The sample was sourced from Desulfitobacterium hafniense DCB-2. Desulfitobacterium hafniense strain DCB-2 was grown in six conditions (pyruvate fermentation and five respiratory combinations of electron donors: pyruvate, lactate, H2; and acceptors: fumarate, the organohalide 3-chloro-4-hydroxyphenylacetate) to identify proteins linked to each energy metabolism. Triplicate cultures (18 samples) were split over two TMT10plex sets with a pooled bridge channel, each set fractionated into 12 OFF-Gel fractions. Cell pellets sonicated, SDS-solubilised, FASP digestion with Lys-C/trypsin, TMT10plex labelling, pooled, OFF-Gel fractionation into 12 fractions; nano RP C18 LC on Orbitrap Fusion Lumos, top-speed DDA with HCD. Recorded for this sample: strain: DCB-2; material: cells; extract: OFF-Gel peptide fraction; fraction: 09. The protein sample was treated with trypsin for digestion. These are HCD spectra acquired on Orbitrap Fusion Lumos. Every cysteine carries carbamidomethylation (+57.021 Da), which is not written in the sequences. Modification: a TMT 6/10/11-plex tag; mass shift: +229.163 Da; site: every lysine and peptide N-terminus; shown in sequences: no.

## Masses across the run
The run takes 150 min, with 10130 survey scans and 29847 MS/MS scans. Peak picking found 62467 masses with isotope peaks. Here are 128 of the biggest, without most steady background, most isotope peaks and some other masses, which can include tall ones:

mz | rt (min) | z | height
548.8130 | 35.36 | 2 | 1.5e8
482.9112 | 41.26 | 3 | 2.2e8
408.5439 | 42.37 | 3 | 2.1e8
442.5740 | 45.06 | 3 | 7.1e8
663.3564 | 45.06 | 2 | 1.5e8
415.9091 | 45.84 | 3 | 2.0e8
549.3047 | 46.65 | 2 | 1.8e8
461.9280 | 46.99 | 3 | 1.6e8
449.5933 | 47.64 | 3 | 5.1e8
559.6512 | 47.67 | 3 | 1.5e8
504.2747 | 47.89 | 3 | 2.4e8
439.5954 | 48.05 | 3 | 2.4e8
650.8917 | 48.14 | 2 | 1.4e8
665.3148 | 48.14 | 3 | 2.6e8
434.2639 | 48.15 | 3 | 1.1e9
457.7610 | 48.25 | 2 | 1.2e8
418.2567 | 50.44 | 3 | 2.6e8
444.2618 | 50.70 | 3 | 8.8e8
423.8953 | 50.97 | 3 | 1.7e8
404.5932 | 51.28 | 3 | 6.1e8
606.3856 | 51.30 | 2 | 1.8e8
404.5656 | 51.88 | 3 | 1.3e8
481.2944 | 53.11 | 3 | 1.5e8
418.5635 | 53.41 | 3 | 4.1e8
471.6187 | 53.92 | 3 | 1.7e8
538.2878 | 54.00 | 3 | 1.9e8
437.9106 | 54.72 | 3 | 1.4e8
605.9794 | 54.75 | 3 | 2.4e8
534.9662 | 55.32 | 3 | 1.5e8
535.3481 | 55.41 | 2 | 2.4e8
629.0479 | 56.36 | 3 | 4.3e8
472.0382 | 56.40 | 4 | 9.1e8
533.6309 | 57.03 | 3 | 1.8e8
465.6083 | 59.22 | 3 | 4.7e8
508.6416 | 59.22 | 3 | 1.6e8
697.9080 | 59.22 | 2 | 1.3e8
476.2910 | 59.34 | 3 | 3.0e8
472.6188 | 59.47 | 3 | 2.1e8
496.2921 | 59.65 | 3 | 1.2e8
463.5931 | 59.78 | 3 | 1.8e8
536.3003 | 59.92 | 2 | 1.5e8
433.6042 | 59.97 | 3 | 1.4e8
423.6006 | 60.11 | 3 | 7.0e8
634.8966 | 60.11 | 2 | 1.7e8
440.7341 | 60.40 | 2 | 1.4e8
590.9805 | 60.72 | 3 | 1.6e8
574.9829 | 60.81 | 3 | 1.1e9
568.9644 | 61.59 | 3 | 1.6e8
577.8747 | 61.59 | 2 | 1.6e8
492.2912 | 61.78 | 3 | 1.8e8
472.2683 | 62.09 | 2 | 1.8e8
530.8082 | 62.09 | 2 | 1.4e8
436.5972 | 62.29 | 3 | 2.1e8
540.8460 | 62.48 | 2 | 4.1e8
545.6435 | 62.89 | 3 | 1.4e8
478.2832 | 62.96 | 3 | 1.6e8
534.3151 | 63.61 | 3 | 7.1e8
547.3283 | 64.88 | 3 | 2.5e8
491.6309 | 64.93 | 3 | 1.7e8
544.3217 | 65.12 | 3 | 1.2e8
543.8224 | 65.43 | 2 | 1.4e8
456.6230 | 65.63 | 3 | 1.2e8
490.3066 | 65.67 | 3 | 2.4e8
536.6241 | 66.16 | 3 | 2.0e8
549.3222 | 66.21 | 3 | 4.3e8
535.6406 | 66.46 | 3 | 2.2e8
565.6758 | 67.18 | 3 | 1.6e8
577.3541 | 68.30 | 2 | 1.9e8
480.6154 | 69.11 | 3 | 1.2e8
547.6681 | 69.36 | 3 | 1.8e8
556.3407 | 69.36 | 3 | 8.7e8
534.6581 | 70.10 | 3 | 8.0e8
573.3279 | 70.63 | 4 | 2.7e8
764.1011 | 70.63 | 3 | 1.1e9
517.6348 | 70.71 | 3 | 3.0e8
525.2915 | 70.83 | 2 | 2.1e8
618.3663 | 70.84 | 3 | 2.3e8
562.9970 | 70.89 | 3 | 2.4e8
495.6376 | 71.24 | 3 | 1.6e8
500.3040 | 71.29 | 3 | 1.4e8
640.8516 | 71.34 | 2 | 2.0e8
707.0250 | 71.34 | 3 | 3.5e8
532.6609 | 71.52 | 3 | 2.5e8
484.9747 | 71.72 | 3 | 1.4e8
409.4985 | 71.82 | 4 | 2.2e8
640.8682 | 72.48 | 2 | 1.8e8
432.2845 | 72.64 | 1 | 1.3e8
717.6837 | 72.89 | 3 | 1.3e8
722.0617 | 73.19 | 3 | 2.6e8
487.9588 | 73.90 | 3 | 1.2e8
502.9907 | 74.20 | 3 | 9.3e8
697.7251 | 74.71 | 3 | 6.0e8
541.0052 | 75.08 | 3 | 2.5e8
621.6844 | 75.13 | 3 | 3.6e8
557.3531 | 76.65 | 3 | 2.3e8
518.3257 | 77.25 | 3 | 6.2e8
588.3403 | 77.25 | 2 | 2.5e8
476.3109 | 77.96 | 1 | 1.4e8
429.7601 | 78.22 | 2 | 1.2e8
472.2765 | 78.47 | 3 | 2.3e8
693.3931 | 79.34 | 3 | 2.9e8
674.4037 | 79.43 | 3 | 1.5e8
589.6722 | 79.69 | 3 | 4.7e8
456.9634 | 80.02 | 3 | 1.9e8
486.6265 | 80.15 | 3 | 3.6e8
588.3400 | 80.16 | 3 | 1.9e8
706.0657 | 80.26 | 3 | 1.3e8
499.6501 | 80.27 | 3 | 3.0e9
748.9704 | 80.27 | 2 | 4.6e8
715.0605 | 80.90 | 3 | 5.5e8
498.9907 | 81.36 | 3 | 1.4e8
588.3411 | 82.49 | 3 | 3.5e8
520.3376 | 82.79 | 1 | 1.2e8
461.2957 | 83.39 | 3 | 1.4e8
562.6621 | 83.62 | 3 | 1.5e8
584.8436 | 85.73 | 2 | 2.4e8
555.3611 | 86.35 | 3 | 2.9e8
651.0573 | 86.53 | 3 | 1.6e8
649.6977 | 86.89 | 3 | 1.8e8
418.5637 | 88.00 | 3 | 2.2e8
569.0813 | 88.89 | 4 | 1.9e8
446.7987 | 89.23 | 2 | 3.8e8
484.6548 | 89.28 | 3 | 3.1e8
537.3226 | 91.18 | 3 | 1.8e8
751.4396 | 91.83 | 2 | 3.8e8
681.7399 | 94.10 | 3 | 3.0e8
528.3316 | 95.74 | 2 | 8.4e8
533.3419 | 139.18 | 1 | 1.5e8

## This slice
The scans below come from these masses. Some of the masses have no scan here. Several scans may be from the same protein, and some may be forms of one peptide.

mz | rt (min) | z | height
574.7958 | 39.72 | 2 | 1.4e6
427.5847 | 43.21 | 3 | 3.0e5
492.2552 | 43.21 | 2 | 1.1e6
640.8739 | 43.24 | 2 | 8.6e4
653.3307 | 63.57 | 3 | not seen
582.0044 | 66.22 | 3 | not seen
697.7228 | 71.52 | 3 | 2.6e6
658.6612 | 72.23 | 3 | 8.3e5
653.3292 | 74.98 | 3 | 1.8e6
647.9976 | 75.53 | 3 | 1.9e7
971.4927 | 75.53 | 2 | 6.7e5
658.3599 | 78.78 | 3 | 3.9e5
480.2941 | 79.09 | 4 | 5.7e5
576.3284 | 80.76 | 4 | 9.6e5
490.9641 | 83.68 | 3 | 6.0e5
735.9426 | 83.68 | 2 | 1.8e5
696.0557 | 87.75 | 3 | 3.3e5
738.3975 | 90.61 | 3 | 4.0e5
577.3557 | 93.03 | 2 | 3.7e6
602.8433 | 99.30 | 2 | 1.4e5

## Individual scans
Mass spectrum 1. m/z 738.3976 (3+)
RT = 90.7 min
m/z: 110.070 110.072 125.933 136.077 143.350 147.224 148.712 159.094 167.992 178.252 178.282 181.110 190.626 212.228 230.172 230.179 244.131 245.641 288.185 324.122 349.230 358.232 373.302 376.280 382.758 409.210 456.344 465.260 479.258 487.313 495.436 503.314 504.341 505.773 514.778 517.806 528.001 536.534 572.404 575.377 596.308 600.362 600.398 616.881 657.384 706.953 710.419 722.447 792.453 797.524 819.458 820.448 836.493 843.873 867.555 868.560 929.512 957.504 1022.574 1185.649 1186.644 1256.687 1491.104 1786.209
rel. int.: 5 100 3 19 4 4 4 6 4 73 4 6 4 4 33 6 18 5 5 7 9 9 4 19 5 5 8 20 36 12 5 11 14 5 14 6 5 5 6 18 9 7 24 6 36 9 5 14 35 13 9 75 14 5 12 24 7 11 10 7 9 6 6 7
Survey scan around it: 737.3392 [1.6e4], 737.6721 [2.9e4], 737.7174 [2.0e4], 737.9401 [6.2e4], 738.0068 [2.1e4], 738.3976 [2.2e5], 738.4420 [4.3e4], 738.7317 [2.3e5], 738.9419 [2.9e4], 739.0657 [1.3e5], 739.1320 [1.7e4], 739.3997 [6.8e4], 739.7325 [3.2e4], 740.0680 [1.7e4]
Annotation: 110.07: immonium H; 136.08: immonium Y; 159.09: immonium W; 230.17: cleaved tag; 358.23: b1; 376.28: y1; 479.26: b6(2+); 487.31: y2-NH3; 504.34: y2; 505.77: b7-H2O(2+); 514.78: b7(2+); 575.38: y3; 596.31: b8(2+); 600.36: b3; 657.38: b4; 722.45: y4; 792.45: a5; 819.46: y5-NH3; 820.45: b5; 836.49: y5; 929.51: a6; 957.50: b6; 1022.57: y6; 1185.65: y7; 1186.64: y7 M+1; 1256.69: y8
Top candidate: QLEGYHAYWNFAQK
Conf.: confident, 99%

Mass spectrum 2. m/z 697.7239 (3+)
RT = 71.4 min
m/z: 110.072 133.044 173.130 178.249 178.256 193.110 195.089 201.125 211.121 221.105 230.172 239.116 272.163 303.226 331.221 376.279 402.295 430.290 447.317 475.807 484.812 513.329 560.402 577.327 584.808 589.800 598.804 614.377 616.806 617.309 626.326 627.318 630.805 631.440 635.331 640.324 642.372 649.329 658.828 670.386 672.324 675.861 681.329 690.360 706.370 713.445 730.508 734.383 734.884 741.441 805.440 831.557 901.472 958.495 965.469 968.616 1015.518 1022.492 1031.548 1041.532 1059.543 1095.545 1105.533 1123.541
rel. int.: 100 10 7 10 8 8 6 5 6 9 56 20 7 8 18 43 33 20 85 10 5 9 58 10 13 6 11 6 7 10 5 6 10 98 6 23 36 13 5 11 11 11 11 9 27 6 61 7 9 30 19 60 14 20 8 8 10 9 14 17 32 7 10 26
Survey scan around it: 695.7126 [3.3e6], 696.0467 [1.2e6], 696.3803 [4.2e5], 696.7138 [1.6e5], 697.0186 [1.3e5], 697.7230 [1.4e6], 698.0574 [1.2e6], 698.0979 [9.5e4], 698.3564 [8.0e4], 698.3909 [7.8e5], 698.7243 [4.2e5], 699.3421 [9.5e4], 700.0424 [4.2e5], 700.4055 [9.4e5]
Annotation: 110.07: immonium H; 133.04: immonium C(cam); 173.13: internal-TV-CO; 201.13: internal-TV; 211.12: internal-TH-CO; 221.11: internal-TH-H2O; 230.17: cleaved tag; 239.12: internal-TH; 272.16: internal-TVA; 303.23: a1; 331.22: b1; 376.28: y1; 402.30: a2; 430.29: b2; 447.32: y2; 475.81: y7-H2O(2+); 484.81: y7(2+); 513.33: b3-CH4SO; 560.40: y3; 577.33: b3; 630.81: b9(2+); 631.44: y4; 642.37: b4-CH4SO; 672.32: b10-H2O(2+); 681.33: b10(2+); 706.37: b4; 730.51: y5; 741.44: b5-CH4SO; 805.44: b5; 831.56: y6; 901.47: b6-CH4SO; 958.50: b7-CH4SO; 965.47: b6; 968.62: y7; 1022.49: b7; 1059.54: b8-CH4SO; 1095.55: a8; 1105.53: b8-H2O; 1123.54: b8
Top candidate: TVM[+15.9949]EVCGTHTVAIAK
Conf.: confident, 99%

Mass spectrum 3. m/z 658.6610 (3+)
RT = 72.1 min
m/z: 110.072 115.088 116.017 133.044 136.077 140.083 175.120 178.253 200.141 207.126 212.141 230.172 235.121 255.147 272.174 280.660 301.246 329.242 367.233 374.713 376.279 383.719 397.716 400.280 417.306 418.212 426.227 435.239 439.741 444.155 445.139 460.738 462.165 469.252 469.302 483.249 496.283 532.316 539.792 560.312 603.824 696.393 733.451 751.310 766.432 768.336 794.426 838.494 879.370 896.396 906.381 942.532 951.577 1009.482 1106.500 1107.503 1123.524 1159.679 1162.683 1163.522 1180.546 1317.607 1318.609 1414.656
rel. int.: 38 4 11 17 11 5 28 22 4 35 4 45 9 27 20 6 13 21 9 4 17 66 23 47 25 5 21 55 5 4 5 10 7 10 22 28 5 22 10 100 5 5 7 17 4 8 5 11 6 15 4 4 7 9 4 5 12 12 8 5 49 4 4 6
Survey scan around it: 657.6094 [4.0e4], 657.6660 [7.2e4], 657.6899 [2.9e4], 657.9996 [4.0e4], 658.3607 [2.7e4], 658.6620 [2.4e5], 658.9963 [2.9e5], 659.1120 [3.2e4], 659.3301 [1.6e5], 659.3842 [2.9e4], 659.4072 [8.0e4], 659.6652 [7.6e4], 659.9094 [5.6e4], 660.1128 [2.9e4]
Annotation: 110.07: immonium H; 133.04: immonium C(cam); 136.08: immonium Y; 175.12: y1; 207.13: internal-PH-CO; 230.17: cleaved tag; 235.12: internal-PH; 255.15: y2-NH3; 272.17: y2; 301.25: a1; 329.24: b1; 397.72: b5(2+); 400.28: b2; 418.21: y3-NH3; 426.23: b6(2+); 435.24: y3; 462.17: internal-QW[+31.9898]D; 483.25: b7(2+); 532.32: a3; 539.79: b8(2+); 560.31: b3; 603.82: b9(2+); 751.31: y5-NH3; 766.43: a5; 768.34: y5; 794.43: b5; 879.37: y6-NH3; 896.40: y6; 1009.48: y7; 1106.50: y8-NH3; 1107.50: y8-NH3 M+1; 1123.52: y8; 1163.52: y9-NH3; 1180.55: y9; 1317.61: y10; 1318.61: y10 M+1; 1414.66: y11
Top candidate: VACPHGNIQW[+31.9898]DYPR
Conf.: fairly confident, 90%

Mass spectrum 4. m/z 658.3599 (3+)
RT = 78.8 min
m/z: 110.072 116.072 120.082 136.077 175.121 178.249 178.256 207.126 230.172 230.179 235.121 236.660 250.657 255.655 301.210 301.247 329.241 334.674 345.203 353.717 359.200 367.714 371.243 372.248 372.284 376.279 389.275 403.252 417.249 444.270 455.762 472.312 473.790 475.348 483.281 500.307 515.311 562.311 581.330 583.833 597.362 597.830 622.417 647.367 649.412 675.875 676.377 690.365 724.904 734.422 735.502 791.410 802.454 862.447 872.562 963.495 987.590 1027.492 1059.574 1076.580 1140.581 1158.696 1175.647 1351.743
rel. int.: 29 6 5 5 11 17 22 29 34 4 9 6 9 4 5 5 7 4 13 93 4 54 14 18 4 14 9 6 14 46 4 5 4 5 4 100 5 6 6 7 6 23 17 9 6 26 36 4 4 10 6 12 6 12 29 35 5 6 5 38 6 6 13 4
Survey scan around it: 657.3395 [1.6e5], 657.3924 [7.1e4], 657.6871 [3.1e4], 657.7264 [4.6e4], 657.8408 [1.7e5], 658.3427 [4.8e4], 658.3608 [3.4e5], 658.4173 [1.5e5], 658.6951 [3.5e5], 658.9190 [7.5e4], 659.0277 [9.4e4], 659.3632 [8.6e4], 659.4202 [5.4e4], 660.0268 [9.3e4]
Annotation: 110.07: immonium H; 120.08: immonium F; 175.12: y1; 230.17: cleaved tag; 301.21: b1; 359.20: b5-NH3(2+); 367.71: b5(2+); 371.24: y3-CH4SO; 372.25: b2; 417.25: b6(2+); 472.31: a3; 473.79: b7(2+); 483.28: b3-NH3; 500.31: b3; 515.31: b8-H2O(2+); 597.36: b4; 690.37: y6-CH4SO; 734.42: b5; 791.41: y7-CH4SO; 862.45: y8-CH4SO; 963.50: y9-CH4SO; 1027.49: y9; 1076.58: y10-CH4SO; 1140.58: y10; 1175.65: y11-CH4SO
Top candidate: AAQPHVITATFGDM[+15.9949]IR
Conf.: confident, 99%

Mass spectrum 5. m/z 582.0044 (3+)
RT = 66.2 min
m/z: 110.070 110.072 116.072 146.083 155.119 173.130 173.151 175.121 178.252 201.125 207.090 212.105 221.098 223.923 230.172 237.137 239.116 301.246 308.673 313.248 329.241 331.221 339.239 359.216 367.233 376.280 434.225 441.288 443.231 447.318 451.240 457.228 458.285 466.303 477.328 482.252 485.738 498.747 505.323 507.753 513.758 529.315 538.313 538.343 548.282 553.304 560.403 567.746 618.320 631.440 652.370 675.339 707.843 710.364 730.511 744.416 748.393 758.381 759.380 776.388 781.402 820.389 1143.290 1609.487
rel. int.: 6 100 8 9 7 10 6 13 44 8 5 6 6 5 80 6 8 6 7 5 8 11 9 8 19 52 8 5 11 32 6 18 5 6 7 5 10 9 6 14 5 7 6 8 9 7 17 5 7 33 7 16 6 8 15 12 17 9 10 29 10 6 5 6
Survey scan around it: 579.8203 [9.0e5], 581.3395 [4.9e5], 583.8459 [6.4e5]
Relative to scan 2, this peptide measures about 347.16 Da lighter. Recurring here: that scan's y1, y2, y3, y4 and y5. Moved by the same mass: scan 2's b4 to 359.22 (b1 here), b5 to 458.29 (b2 here), b6 to 618.32 (b3 here), b7 to 675.34 (b4 here), b8 to 776.39 (b5 here).
Annotation: 110.07: immonium H; 173.13: internal-TV-CO; 201.13: internal-TV; 230.17: cleaved tag; 239.12: internal-TH; 331.22: a1; 359.22: b1; 376.28: y1; 447.32: y2; 457.23: b6(2+); 458.29: b2; 498.75: b7-H2O(2+); 507.75: b7(2+); 548.28: b8-H2O(2+); 560.40: y3; 618.32: b3; 631.44: y4; 675.34: b4; 730.51: y5; 748.39: a5; 758.38: b5-H2O; 776.39: b5
Top candidate: EVCGTHTVAIAK
Conf.: confident, 99%

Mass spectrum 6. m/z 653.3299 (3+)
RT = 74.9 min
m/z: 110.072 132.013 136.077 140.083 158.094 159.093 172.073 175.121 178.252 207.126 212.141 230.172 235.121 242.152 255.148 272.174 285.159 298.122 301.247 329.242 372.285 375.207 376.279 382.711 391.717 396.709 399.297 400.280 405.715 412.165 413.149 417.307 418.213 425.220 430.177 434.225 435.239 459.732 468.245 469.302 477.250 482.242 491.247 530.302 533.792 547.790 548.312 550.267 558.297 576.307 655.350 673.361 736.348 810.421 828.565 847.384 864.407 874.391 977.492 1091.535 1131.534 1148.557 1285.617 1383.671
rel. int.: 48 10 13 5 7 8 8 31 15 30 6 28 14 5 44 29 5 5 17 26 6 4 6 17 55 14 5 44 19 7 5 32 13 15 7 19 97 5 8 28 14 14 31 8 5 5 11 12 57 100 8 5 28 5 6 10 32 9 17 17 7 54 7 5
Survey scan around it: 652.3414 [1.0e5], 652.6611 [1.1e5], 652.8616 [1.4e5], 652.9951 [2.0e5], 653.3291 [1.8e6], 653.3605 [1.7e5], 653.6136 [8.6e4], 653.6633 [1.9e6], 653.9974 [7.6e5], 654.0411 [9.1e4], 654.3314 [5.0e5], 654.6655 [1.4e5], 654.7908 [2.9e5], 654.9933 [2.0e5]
Relative to scan 3, the neutral mass is about 15.99 Da lighter. The peaks in common include scan 3's b1, b2, y1, y2 and y3.
Annotation: 110.07: immonium H; 136.08: immonium Y; 158.09: y1-NH3; 159.09: immonium W; 172.07: internal-GN; 175.12: y1; 230.17: cleaved tag; 242.15: internal-IQ; 255.15: y2-NH3; 272.17: y2; 285.16: internal-GNI; 301.25: a1; 329.24: b1; 372.29: a2; 396.71: b5-H2O(2+); 400.28: b2; 405.72: b5(2+); 418.21: y3-NH3; 425.22: b6-H2O(2+); 430.18: internal-QWD; 434.23: b6(2+); 435.24: y3; 482.24: b7-H2O(2+); 491.25: b7(2+); 547.79: b8(2+); 550.27: y4; 655.35: b4-H2O; 673.36: b4; 736.35: y5; 810.42: b5; 847.38: y6-NH3; 864.41: y6; 977.49: y7; 1091.54: y8; 1131.53: y9-NH3; 1148.56: y9; 1285.62: y10
Top candidate: VACP[+15.9949]HGNIQWDYPR
Conf.: leaning, 70%
Competing matches: something else (doubtful, 30%)

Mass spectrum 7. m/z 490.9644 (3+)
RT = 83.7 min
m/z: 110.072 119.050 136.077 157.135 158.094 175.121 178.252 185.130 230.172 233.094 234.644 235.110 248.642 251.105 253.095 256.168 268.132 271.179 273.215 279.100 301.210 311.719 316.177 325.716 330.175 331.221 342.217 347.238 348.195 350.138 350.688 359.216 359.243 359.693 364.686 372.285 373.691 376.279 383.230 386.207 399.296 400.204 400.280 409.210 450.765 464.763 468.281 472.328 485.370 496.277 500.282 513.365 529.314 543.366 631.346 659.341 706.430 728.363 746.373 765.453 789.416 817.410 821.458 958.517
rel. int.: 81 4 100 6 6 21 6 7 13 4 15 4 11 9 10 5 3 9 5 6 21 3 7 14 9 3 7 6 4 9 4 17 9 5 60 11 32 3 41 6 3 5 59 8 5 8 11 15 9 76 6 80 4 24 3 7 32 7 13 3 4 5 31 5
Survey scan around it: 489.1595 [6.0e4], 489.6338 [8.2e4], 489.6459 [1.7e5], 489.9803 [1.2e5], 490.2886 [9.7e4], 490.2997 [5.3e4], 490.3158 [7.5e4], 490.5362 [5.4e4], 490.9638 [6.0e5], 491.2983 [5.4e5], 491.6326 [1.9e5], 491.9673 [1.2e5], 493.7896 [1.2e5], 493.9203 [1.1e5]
Annotation: 110.07: immonium H; 136.08: immonium Y; 157.14: internal-AI-CO; 158.09: y1-NH3; 175.12: y1; 185.13: internal-AI; 230.17: cleaved tag; 235.11: internal-YA; 251.11: internal-DY-CO; 253.10: internal-HD; 256.17: internal-AIA; 271.18: y2-NH3; 273.22: a1; 279.10: internal-DY; 301.21: b1; 325.72: b4(2+); 342.22: y3-NH3; 348.20: internal-YAI; 350.14: internal-DYA; 359.24: y3; 372.29: a2; 383.23: b5(2+); 400.28: b2; 464.76: b6(2+); 472.33: y4; 485.37: a3; 500.28: b7(2+); 513.37: b3; 543.37: y5; 706.43: y6; 765.45: b5; 821.46: y7; 958.52: y8
Top candidate: AVLHDYAIALR
Conf.: confident, 99%

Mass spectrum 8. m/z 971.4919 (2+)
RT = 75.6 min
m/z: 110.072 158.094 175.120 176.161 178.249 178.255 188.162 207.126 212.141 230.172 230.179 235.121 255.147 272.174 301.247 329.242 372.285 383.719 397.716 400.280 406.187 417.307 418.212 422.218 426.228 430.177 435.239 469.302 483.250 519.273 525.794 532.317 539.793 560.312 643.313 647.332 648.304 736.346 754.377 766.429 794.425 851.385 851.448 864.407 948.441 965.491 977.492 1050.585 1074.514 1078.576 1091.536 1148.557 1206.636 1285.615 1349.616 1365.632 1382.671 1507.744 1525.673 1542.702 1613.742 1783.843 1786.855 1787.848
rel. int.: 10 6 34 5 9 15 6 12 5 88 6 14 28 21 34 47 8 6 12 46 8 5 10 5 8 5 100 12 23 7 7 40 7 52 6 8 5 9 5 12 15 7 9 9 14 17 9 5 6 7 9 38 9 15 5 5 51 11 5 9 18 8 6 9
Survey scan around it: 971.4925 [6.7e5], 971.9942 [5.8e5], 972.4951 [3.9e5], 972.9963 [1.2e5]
Relative to scan 3, the neutral mass is about 31.99 Da lighter. Shared peaks include scan 3's b2, b3, b5, b7(2+), b8(2+), y1, y2 and y3. Moved by the same mass: scan 3's y5 to 736.35, y6 to 864.41, y7 to 977.49, y8 to 1091.54, y9 to 1148.56.
Annotation: 110.07: immonium H; 158.09: y1-NH3; 175.12: y1; 207.13: internal-PH-CO; 230.17: cleaved tag; 235.12: internal-PH; 255.15: y2-NH3; 272.17: y2; 301.25: a1; 329.24: b1; 372.29: a2; 400.28: b2; 406.19: internal-PHGN; 418.21: y3-NH3; 422.22: internal-HGNI; 430.18: internal-QWD; 435.24: y3; 483.25: b7(2+); 519.27: internal-PHGNI; 532.32: a3; 539.79: b8(2+); 560.31: b3; 643.31: y10(2+); 647.33: internal-PHGNIQ; 736.35: y5; 754.38: b11(2+); 766.43: a5; 794.43: b5; 851.45: b6; 864.41: y6; 965.49: b7; 977.49: y7; 1050.59: a8; 1074.51: y8-NH3; 1078.58: b8; 1091.54: y8; 1148.56: y9; 1206.64: b9; 1285.62: y10; 1382.67: y11; 1507.74: b11; 1525.67: y12-NH3; 1542.70: y12; 1613.74: y13
Top candidate: VACPHGNIQWDYPR
Conf.: confident, 99%

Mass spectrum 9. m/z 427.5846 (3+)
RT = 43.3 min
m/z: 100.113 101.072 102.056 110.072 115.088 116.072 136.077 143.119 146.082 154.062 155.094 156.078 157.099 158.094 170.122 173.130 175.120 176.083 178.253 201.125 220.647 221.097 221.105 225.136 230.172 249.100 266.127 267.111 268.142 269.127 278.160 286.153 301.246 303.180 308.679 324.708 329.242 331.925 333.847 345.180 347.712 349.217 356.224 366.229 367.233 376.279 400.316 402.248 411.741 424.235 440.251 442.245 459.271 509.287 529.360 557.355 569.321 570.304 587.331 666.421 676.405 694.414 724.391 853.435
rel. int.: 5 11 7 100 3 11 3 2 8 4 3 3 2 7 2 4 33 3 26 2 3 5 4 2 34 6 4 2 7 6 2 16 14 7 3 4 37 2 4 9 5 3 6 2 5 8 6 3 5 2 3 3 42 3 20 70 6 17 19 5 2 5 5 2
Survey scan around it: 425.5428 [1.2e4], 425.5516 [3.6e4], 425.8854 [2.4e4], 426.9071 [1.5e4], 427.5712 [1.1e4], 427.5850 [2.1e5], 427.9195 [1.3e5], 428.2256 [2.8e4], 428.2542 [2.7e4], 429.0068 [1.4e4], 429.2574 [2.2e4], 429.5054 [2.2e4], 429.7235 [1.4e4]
Annotation: 101.07: immonium Q; 102.06: immonium E; 110.07: immonium H; 157.10: internal-GV; 158.09: y1-NH3; 175.12: y1; 230.17: cleaved tag; 249.10: internal-EH-H2O; 266.13: internal-HQ; 267.11: internal-EH; 286.15: y2-NH3; 301.25: a1; 303.18: y2; 329.24: b1; 347.71: b4(2+); 400.32: a2; 402.25: y3; 411.74: b5(2+); 440.25: b6(2+); 442.25: y4-NH3; 459.27: y4; 529.36: a3; 557.36: b3; 570.30: y5-NH3; 587.33: y5; 666.42: a4; 676.41: b4-H2O; 694.41: b4; 724.39: y6; 853.44: y7
Top candidate: VVEHQGVQR
Conf.: confident, 99%

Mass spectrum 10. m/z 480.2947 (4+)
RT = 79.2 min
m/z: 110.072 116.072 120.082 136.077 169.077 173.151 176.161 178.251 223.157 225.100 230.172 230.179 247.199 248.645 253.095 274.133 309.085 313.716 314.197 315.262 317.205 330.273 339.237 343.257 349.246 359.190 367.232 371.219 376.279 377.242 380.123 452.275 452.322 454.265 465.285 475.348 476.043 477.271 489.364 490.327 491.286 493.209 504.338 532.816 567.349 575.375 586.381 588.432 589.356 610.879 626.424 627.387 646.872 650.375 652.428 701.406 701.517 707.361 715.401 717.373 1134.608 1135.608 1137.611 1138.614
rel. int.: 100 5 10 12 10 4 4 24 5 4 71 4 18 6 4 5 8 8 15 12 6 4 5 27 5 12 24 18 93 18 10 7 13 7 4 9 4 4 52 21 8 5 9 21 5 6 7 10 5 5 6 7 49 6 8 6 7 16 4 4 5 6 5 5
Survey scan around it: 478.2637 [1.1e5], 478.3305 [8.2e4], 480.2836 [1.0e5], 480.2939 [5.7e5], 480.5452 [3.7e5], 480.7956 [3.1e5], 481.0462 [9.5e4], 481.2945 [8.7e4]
Annotation: 110.07: immonium H; 120.08: immonium F; 225.10: internal-N[+0.9840]H-CO; 230.17: cleaved tag; 253.10: internal-N[+0.9840]H; 313.72: y3(2+); 349.25: a1; 376.28: y1; 377.24: b1; 477.27: b8(3+); 489.36: y2; 491.29: b2; 532.82: b5(2+); 586.38: internal-DKL; 589.36: b6(2+); 626.42: y3; 646.87: b7(2+); 701.41: internal-DKLN[+0.9840]; 707.36: b4; 715.40: b8(2+)
Top candidate: FNTDKLN[+0.9840]HIK
Conf.: confident, 98%

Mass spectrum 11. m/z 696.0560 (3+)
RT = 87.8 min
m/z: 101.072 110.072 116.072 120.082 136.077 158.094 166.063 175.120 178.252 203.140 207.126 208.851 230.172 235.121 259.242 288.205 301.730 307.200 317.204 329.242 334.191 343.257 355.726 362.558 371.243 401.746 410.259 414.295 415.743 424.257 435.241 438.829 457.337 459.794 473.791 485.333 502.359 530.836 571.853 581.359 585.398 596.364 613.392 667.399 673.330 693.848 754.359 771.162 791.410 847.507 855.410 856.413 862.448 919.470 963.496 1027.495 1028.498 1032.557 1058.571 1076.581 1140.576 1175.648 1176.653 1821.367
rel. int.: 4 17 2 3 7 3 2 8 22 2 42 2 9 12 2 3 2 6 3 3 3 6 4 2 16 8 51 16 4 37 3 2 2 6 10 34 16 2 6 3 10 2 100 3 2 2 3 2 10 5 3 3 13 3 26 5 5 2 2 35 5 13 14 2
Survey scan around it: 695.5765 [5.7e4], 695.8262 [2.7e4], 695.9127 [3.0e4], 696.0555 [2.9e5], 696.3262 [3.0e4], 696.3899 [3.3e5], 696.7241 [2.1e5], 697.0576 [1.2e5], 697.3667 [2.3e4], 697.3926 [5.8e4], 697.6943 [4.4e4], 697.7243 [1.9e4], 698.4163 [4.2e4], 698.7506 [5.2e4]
Relative to scan 4, this peptide measures about 113.09 Da heavier. Recurring here: scan 4's y1, y9 and y10. Shifted by that mass, divided by the ion's charge: scan 4's b1 to 414.30 (b2 here), b2 to 485.33 (b3 here), b3 to 613.39 (b4 here), b5 to 847.51 (b6 here), b5(2+) to 424.26 (b6(2+) here).
Annotation: 101.07: immonium Q; 110.07: immonium H; 120.08: immonium F; 158.09: y1-NH3; 175.12: y1; 207.13: internal-PH-CO; 230.17: cleaved tag; 235.12: internal-PH; 288.21: y2; 334.19: internal-PHV; 343.26: b1; 371.24: y3-CH4SO; 414.30: b2; 415.74: b6-NH3(2+); 424.26: b6(2+); 435.24: y3; 457.34: a3; 473.79: b7(2+); 485.33: b3; 571.85: b9-H2O(2+); 585.40: a4; 596.36: b4-NH3; 613.39: b4; 754.36: y6; 791.41: y7-CH4SO; 847.51: b6; 855.41: y7; 856.41: y7 M+1; 862.45: y8-CH4SO; 963.50: y9-CH4SO; 1027.50: y9; 1028.50: y9 M+1; 1076.58: y10-CH4SO; 1140.58: y10; 1175.65: y11-CH4SO; 1176.65: y11-CH4SO M+1
Top candidate: LAAQPHVITATFGDM[+15.9949]IR
Conf.: confident, 99%

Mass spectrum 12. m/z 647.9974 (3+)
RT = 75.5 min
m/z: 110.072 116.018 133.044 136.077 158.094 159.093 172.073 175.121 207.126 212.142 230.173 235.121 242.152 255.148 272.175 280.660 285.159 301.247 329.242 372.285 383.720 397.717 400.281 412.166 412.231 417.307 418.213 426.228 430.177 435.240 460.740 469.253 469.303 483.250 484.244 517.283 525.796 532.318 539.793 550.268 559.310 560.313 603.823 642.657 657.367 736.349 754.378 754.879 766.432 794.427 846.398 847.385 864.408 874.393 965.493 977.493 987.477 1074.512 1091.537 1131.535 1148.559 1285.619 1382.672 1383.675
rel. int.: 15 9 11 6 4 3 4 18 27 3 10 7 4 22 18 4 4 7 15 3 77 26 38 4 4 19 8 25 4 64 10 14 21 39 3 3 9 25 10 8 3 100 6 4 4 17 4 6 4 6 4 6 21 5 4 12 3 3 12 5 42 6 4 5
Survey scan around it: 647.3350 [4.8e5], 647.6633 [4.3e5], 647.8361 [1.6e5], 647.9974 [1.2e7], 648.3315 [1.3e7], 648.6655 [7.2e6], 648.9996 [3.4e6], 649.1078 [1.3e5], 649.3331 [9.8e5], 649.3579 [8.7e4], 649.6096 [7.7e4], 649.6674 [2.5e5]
The same neutral mass as scan 8, in a different charge state and at about the same time. The peaks in common include that scan's y3, y5, y6, y7, y8, y9, y10 and y11.
Annotation: 110.07: immonium H; 133.04: immonium C(cam); 136.08: immonium Y; 158.09: y1-NH3; 159.09: immonium W; 172.07: internal-GN; 175.12: y1; 207.13: internal-PH-CO; 230.17: cleaved tag; 235.12: internal-PH; 242.15: internal-IQ; 255.15: y2-NH3; 272.18: y2; 285.16: internal-GNI; 301.25: a1; 329.24: b1; 372.29: a2; 397.72: b5(2+); 400.28: b2; 418.21: y3-NH3; 426.23: b6(2+); 430.18: internal-QWD; 435.24: y3; 483.25: b7(2+); 532.32: a3; 539.79: b8(2+); 550.27: y4; 560.31: b3; 603.82: b9(2+); 657.37: b4; 736.35: y5; 754.38: b11(2+); 754.88: b11(2+) M+1; 766.43: a5; 794.43: b5; 846.40: y6-H2O; 847.39: y6-NH3; 864.41: y6; 965.49: b7; 977.49: y7; 1074.51: y8-NH3; 1091.54: y8; 1131.54: y9-NH3; 1148.56: y9; 1285.62: y10; 1382.67: y11; 1383.68: y11 M+1
Top candidate: VACPHGNIQWDYPR
Conf.: confident, 99%

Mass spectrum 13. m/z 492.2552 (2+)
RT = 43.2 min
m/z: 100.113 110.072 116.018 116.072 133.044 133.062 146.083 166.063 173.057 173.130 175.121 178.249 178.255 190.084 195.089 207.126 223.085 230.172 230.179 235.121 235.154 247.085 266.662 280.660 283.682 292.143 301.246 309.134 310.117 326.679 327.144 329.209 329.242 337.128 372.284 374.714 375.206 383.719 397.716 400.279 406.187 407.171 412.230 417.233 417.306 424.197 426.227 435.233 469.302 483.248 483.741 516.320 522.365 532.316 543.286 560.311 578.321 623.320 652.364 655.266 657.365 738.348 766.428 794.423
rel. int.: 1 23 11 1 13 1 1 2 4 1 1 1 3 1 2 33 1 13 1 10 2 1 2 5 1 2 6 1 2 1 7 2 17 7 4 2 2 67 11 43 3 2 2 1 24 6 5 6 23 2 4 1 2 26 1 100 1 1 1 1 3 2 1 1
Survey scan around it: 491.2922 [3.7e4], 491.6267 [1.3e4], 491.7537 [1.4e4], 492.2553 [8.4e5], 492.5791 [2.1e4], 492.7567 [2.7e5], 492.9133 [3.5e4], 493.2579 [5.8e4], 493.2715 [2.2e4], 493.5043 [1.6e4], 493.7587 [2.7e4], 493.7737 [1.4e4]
Compared with scan 8, the neutral mass is about 958.47 Da lighter. Shared peaks include that scan's b1, b2, b3 and b5. Moved by the same mass: that scan's y8 to 133.06 (y1 here), y9 to 190.08 (y2 here), y10 to 327.14 (y3 here), y11 to 424.20 (y4 here), y13 to 655.27 (y6 here).
Annotation: 110.07: immonium H; 133.04: immonium C(cam); 133.06: y1; 173.06: y2-NH3; 190.08: y2; 195.09: internal-HG; 207.13: internal-PH-CO; 230.17: cleaved tag; 235.12: internal-PH; 292.14: internal-PHG; 301.25: a1; 309.13: y3-H2O; 310.12: y3-NH3; 327.14: y3; 329.24: b1; 372.28: a2; 397.72: b5(2+); 400.28: b2; 406.19: y4-H2O; 407.17: y4-NH3; 424.20: y4; 426.23: b6(2+); 483.25: precursor-H2O(2+); 483.74: precursor-NH3(2+); 532.32: a3; 560.31: b3; 655.27: y6; 657.37: b4; 766.43: a5; 794.42: b5
Top candidate: VACPHGN
Conf.: confident, 99%

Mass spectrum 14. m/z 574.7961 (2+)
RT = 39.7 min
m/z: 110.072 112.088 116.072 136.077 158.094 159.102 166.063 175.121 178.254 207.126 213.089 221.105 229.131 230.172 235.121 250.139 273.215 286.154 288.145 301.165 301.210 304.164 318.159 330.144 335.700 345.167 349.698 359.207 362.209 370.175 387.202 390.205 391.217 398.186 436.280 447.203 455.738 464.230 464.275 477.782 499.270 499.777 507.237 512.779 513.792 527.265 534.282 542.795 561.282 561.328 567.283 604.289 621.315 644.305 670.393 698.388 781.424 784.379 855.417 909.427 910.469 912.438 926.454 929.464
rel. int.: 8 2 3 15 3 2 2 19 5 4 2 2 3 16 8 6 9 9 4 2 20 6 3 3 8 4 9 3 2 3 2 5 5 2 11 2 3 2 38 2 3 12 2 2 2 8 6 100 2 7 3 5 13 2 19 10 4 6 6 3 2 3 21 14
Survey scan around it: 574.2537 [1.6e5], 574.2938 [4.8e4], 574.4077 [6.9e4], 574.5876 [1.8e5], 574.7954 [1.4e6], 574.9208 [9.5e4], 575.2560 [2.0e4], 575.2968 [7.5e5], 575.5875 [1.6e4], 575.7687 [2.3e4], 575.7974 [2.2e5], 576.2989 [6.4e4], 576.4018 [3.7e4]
Annotation: 110.07: immonium H; 112.09: immonium R-NH3; 136.08: immonium Y; 158.09: y1-NH3; 175.12: y1; 230.17: cleaved tag; 273.22: a1; 286.15: y2-H2O; 301.21: b1; 304.16: y2; 349.70: b4(2+); 387.20: y3-CH4SO; 398.19: internal-YPH; 436.28: a2; 464.28: b2; 542.80: precursor-CH4SO(2+); 561.33: b3; 621.32: y5-CH4SO; 670.39: a4; 698.39: b4; 781.42: b5-CH4SO; 784.38: y6-CH4SO; 910.47: b6-CH4SO
Top candidate: AYPHM[+15.9949]ER
Conf.: fairly confident, 85%
Competing matches: something else (doubtful, 15%)

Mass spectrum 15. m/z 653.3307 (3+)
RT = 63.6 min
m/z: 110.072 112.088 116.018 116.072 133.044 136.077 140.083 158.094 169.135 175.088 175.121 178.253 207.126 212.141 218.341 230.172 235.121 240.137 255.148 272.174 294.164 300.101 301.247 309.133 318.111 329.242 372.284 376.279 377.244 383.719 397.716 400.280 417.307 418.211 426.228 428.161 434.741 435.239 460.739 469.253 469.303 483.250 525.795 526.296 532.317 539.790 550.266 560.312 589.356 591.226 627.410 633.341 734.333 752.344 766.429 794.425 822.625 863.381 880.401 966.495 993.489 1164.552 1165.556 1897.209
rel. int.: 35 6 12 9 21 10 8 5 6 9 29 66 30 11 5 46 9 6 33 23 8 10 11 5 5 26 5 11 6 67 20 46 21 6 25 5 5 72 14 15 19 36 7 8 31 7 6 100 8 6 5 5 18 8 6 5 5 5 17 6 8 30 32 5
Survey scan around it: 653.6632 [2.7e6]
Compared with scan 12, this peptide measures about 16.00 Da heavier. Shared peaks include scan 12's b5(2+), b6(2+), b7(2+), b8(2+), y1, y2, y3 and y4. Shifted by that mass: scan 12's y5 to 752.34, y6 to 880.40, y7 to 993.49, y9 to 1164.55.
Annotation: 110.07: immonium H; 112.09: immonium R-NH3; 133.04: immonium C(cam); 136.08: immonium Y; 158.09: y1-NH3; 175.12: y1; 207.13: internal-PH-CO; 230.17: cleaved tag; 235.12: internal-PH; 255.15: y2-NH3; 272.17: y2; 301.25: a1; 309.13: internal-HGN; 318.11: internal-W[+15.9949]D; 329.24: b1; 372.28: a2; 397.72: b5(2+); 400.28: b2; 418.21: y3-NH3; 426.23: b6(2+); 435.24: y3; 483.25: b7(2+); 532.32: a3; 539.79: b8(2+); 550.27: y4; 560.31: b3; 734.33: y5-H2O; 752.34: y5; 766.43: a5; 794.43: b5; 863.38: y6-NH3; 880.40: y6; 993.49: y7; 1164.55: y9; 1165.56: y9 M+1
Top candidate: VACPHGNIQW[+15.9949]DYPR
Conf.: fairly confident, 90%

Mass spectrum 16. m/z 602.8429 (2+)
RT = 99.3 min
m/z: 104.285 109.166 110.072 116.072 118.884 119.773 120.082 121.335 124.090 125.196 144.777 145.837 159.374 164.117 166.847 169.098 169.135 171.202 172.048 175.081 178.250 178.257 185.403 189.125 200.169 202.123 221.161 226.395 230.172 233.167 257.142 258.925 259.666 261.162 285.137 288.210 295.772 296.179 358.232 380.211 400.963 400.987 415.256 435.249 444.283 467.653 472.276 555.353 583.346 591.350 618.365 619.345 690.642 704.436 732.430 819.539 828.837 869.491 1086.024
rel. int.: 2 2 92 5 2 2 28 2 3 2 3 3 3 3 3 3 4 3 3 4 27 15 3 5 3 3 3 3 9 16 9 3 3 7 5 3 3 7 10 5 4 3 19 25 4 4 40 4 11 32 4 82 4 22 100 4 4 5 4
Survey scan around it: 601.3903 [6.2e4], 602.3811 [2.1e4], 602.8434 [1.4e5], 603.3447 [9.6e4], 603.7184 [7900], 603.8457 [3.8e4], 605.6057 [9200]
Annotation: 110.07: immonium H; 120.08: immonium F; 189.13: y2; 230.17: cleaved tag; 233.17: internal-FI-CO; 257.14: internal-HF-CO; 261.16: internal-FI; 285.14: internal-HF; 358.23: b1; 435.25: b5(2+); 444.28: a2; 472.28: b2; 591.35: a3; 619.35: b3; 704.44: a4; 732.43: b4; 869.49: b5
Top candidate: QNFIHFLG
Conf.: fairly confident, 95%

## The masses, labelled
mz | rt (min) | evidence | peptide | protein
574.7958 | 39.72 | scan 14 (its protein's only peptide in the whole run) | AYPHM[+15.9949]ER | Radical SAM domain protein (B8FW68) (rests on one peptide)
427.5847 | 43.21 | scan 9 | VVEHQGVQR | Zinc metalloprotease (B8FR30)
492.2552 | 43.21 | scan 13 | VACPHGN | Ferredoxin-like protein (B8FX78)
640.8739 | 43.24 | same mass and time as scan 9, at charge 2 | VVEHQGVQR | Zinc metalloprotease (B8FR30)
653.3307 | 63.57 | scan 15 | VACPHGNIQW[+15.9949]DYPR | Ferredoxin-like protein (B8FX78)
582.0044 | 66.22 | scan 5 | EVCGTHTVAIAK | Hydrogenase expression/formation protein HypD (B8FQW4)
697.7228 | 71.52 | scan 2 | TVM[+15.9949]EVCGTHTVAIAK | Hydrogenase expression/formation protein HypD (B8FQW4)
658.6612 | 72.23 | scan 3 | VACPHGNIQW[+31.9898]DYPR | Ferredoxin-like protein (B8FX78)
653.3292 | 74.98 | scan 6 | VACP[+15.9949]HGNIQWDYPR (uncertain) | Ferredoxin-like protein (B8FX78), if the peptide is right
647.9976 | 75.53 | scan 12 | VACPHGNIQWDYPR | Ferredoxin-like protein (B8FX78)
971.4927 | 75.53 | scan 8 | VACPHGNIQWDYPR | Ferredoxin-like protein (B8FX78)
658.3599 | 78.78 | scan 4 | AAQPHVITATFGDM[+15.9949]IR | Hydrogenase expression/formation protein HypD (B8FQW4)
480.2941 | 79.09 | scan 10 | FNTDKLN[+0.9840]HIK | Ferredoxin-like protein (B8FX78)
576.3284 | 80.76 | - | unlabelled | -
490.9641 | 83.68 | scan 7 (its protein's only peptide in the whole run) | AVLHDYAIALR | addB (rests on one peptide)
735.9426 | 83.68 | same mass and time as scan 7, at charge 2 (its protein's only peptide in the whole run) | AVLHDYAIALR | addB (rests on one peptide)
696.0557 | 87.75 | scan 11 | LAAQPHVITATFGDM[+15.9949]IR | Hydrogenase expression/formation protein HypD (B8FQW4)
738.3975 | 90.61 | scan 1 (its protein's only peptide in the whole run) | QLEGYHAYWNFAQK | Exodeoxyribonuclease III Xth (B8FWT9) (rests on one peptide)
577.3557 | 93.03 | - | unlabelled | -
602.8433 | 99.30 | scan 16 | QNFIHFLG | Zinc metalloprotease (B8FR30)

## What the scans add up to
- Scans 2, 4, 5 and 11: 4 peptides of Hydrogenase expression/formation protein HypD (Dhaf_3634, B8FQW4). These scans cover residues 32-46 and 81-97 of its 367 residues.
- Scans 3, 8, 10, 12, 13 and 15: 3 peptides of Ferredoxin-like protein (Dhaf_2773, B8FX78). These scans cover residues 12-21 and 69-82 of its 92 residues. Scan 6 may belong here too.
- Scans 9 and 16: 2 peptides of Zinc metalloprotease (Dhaf_3701, B8FR30). These scans cover residues 185-193 and 323-330 of its 354 residues.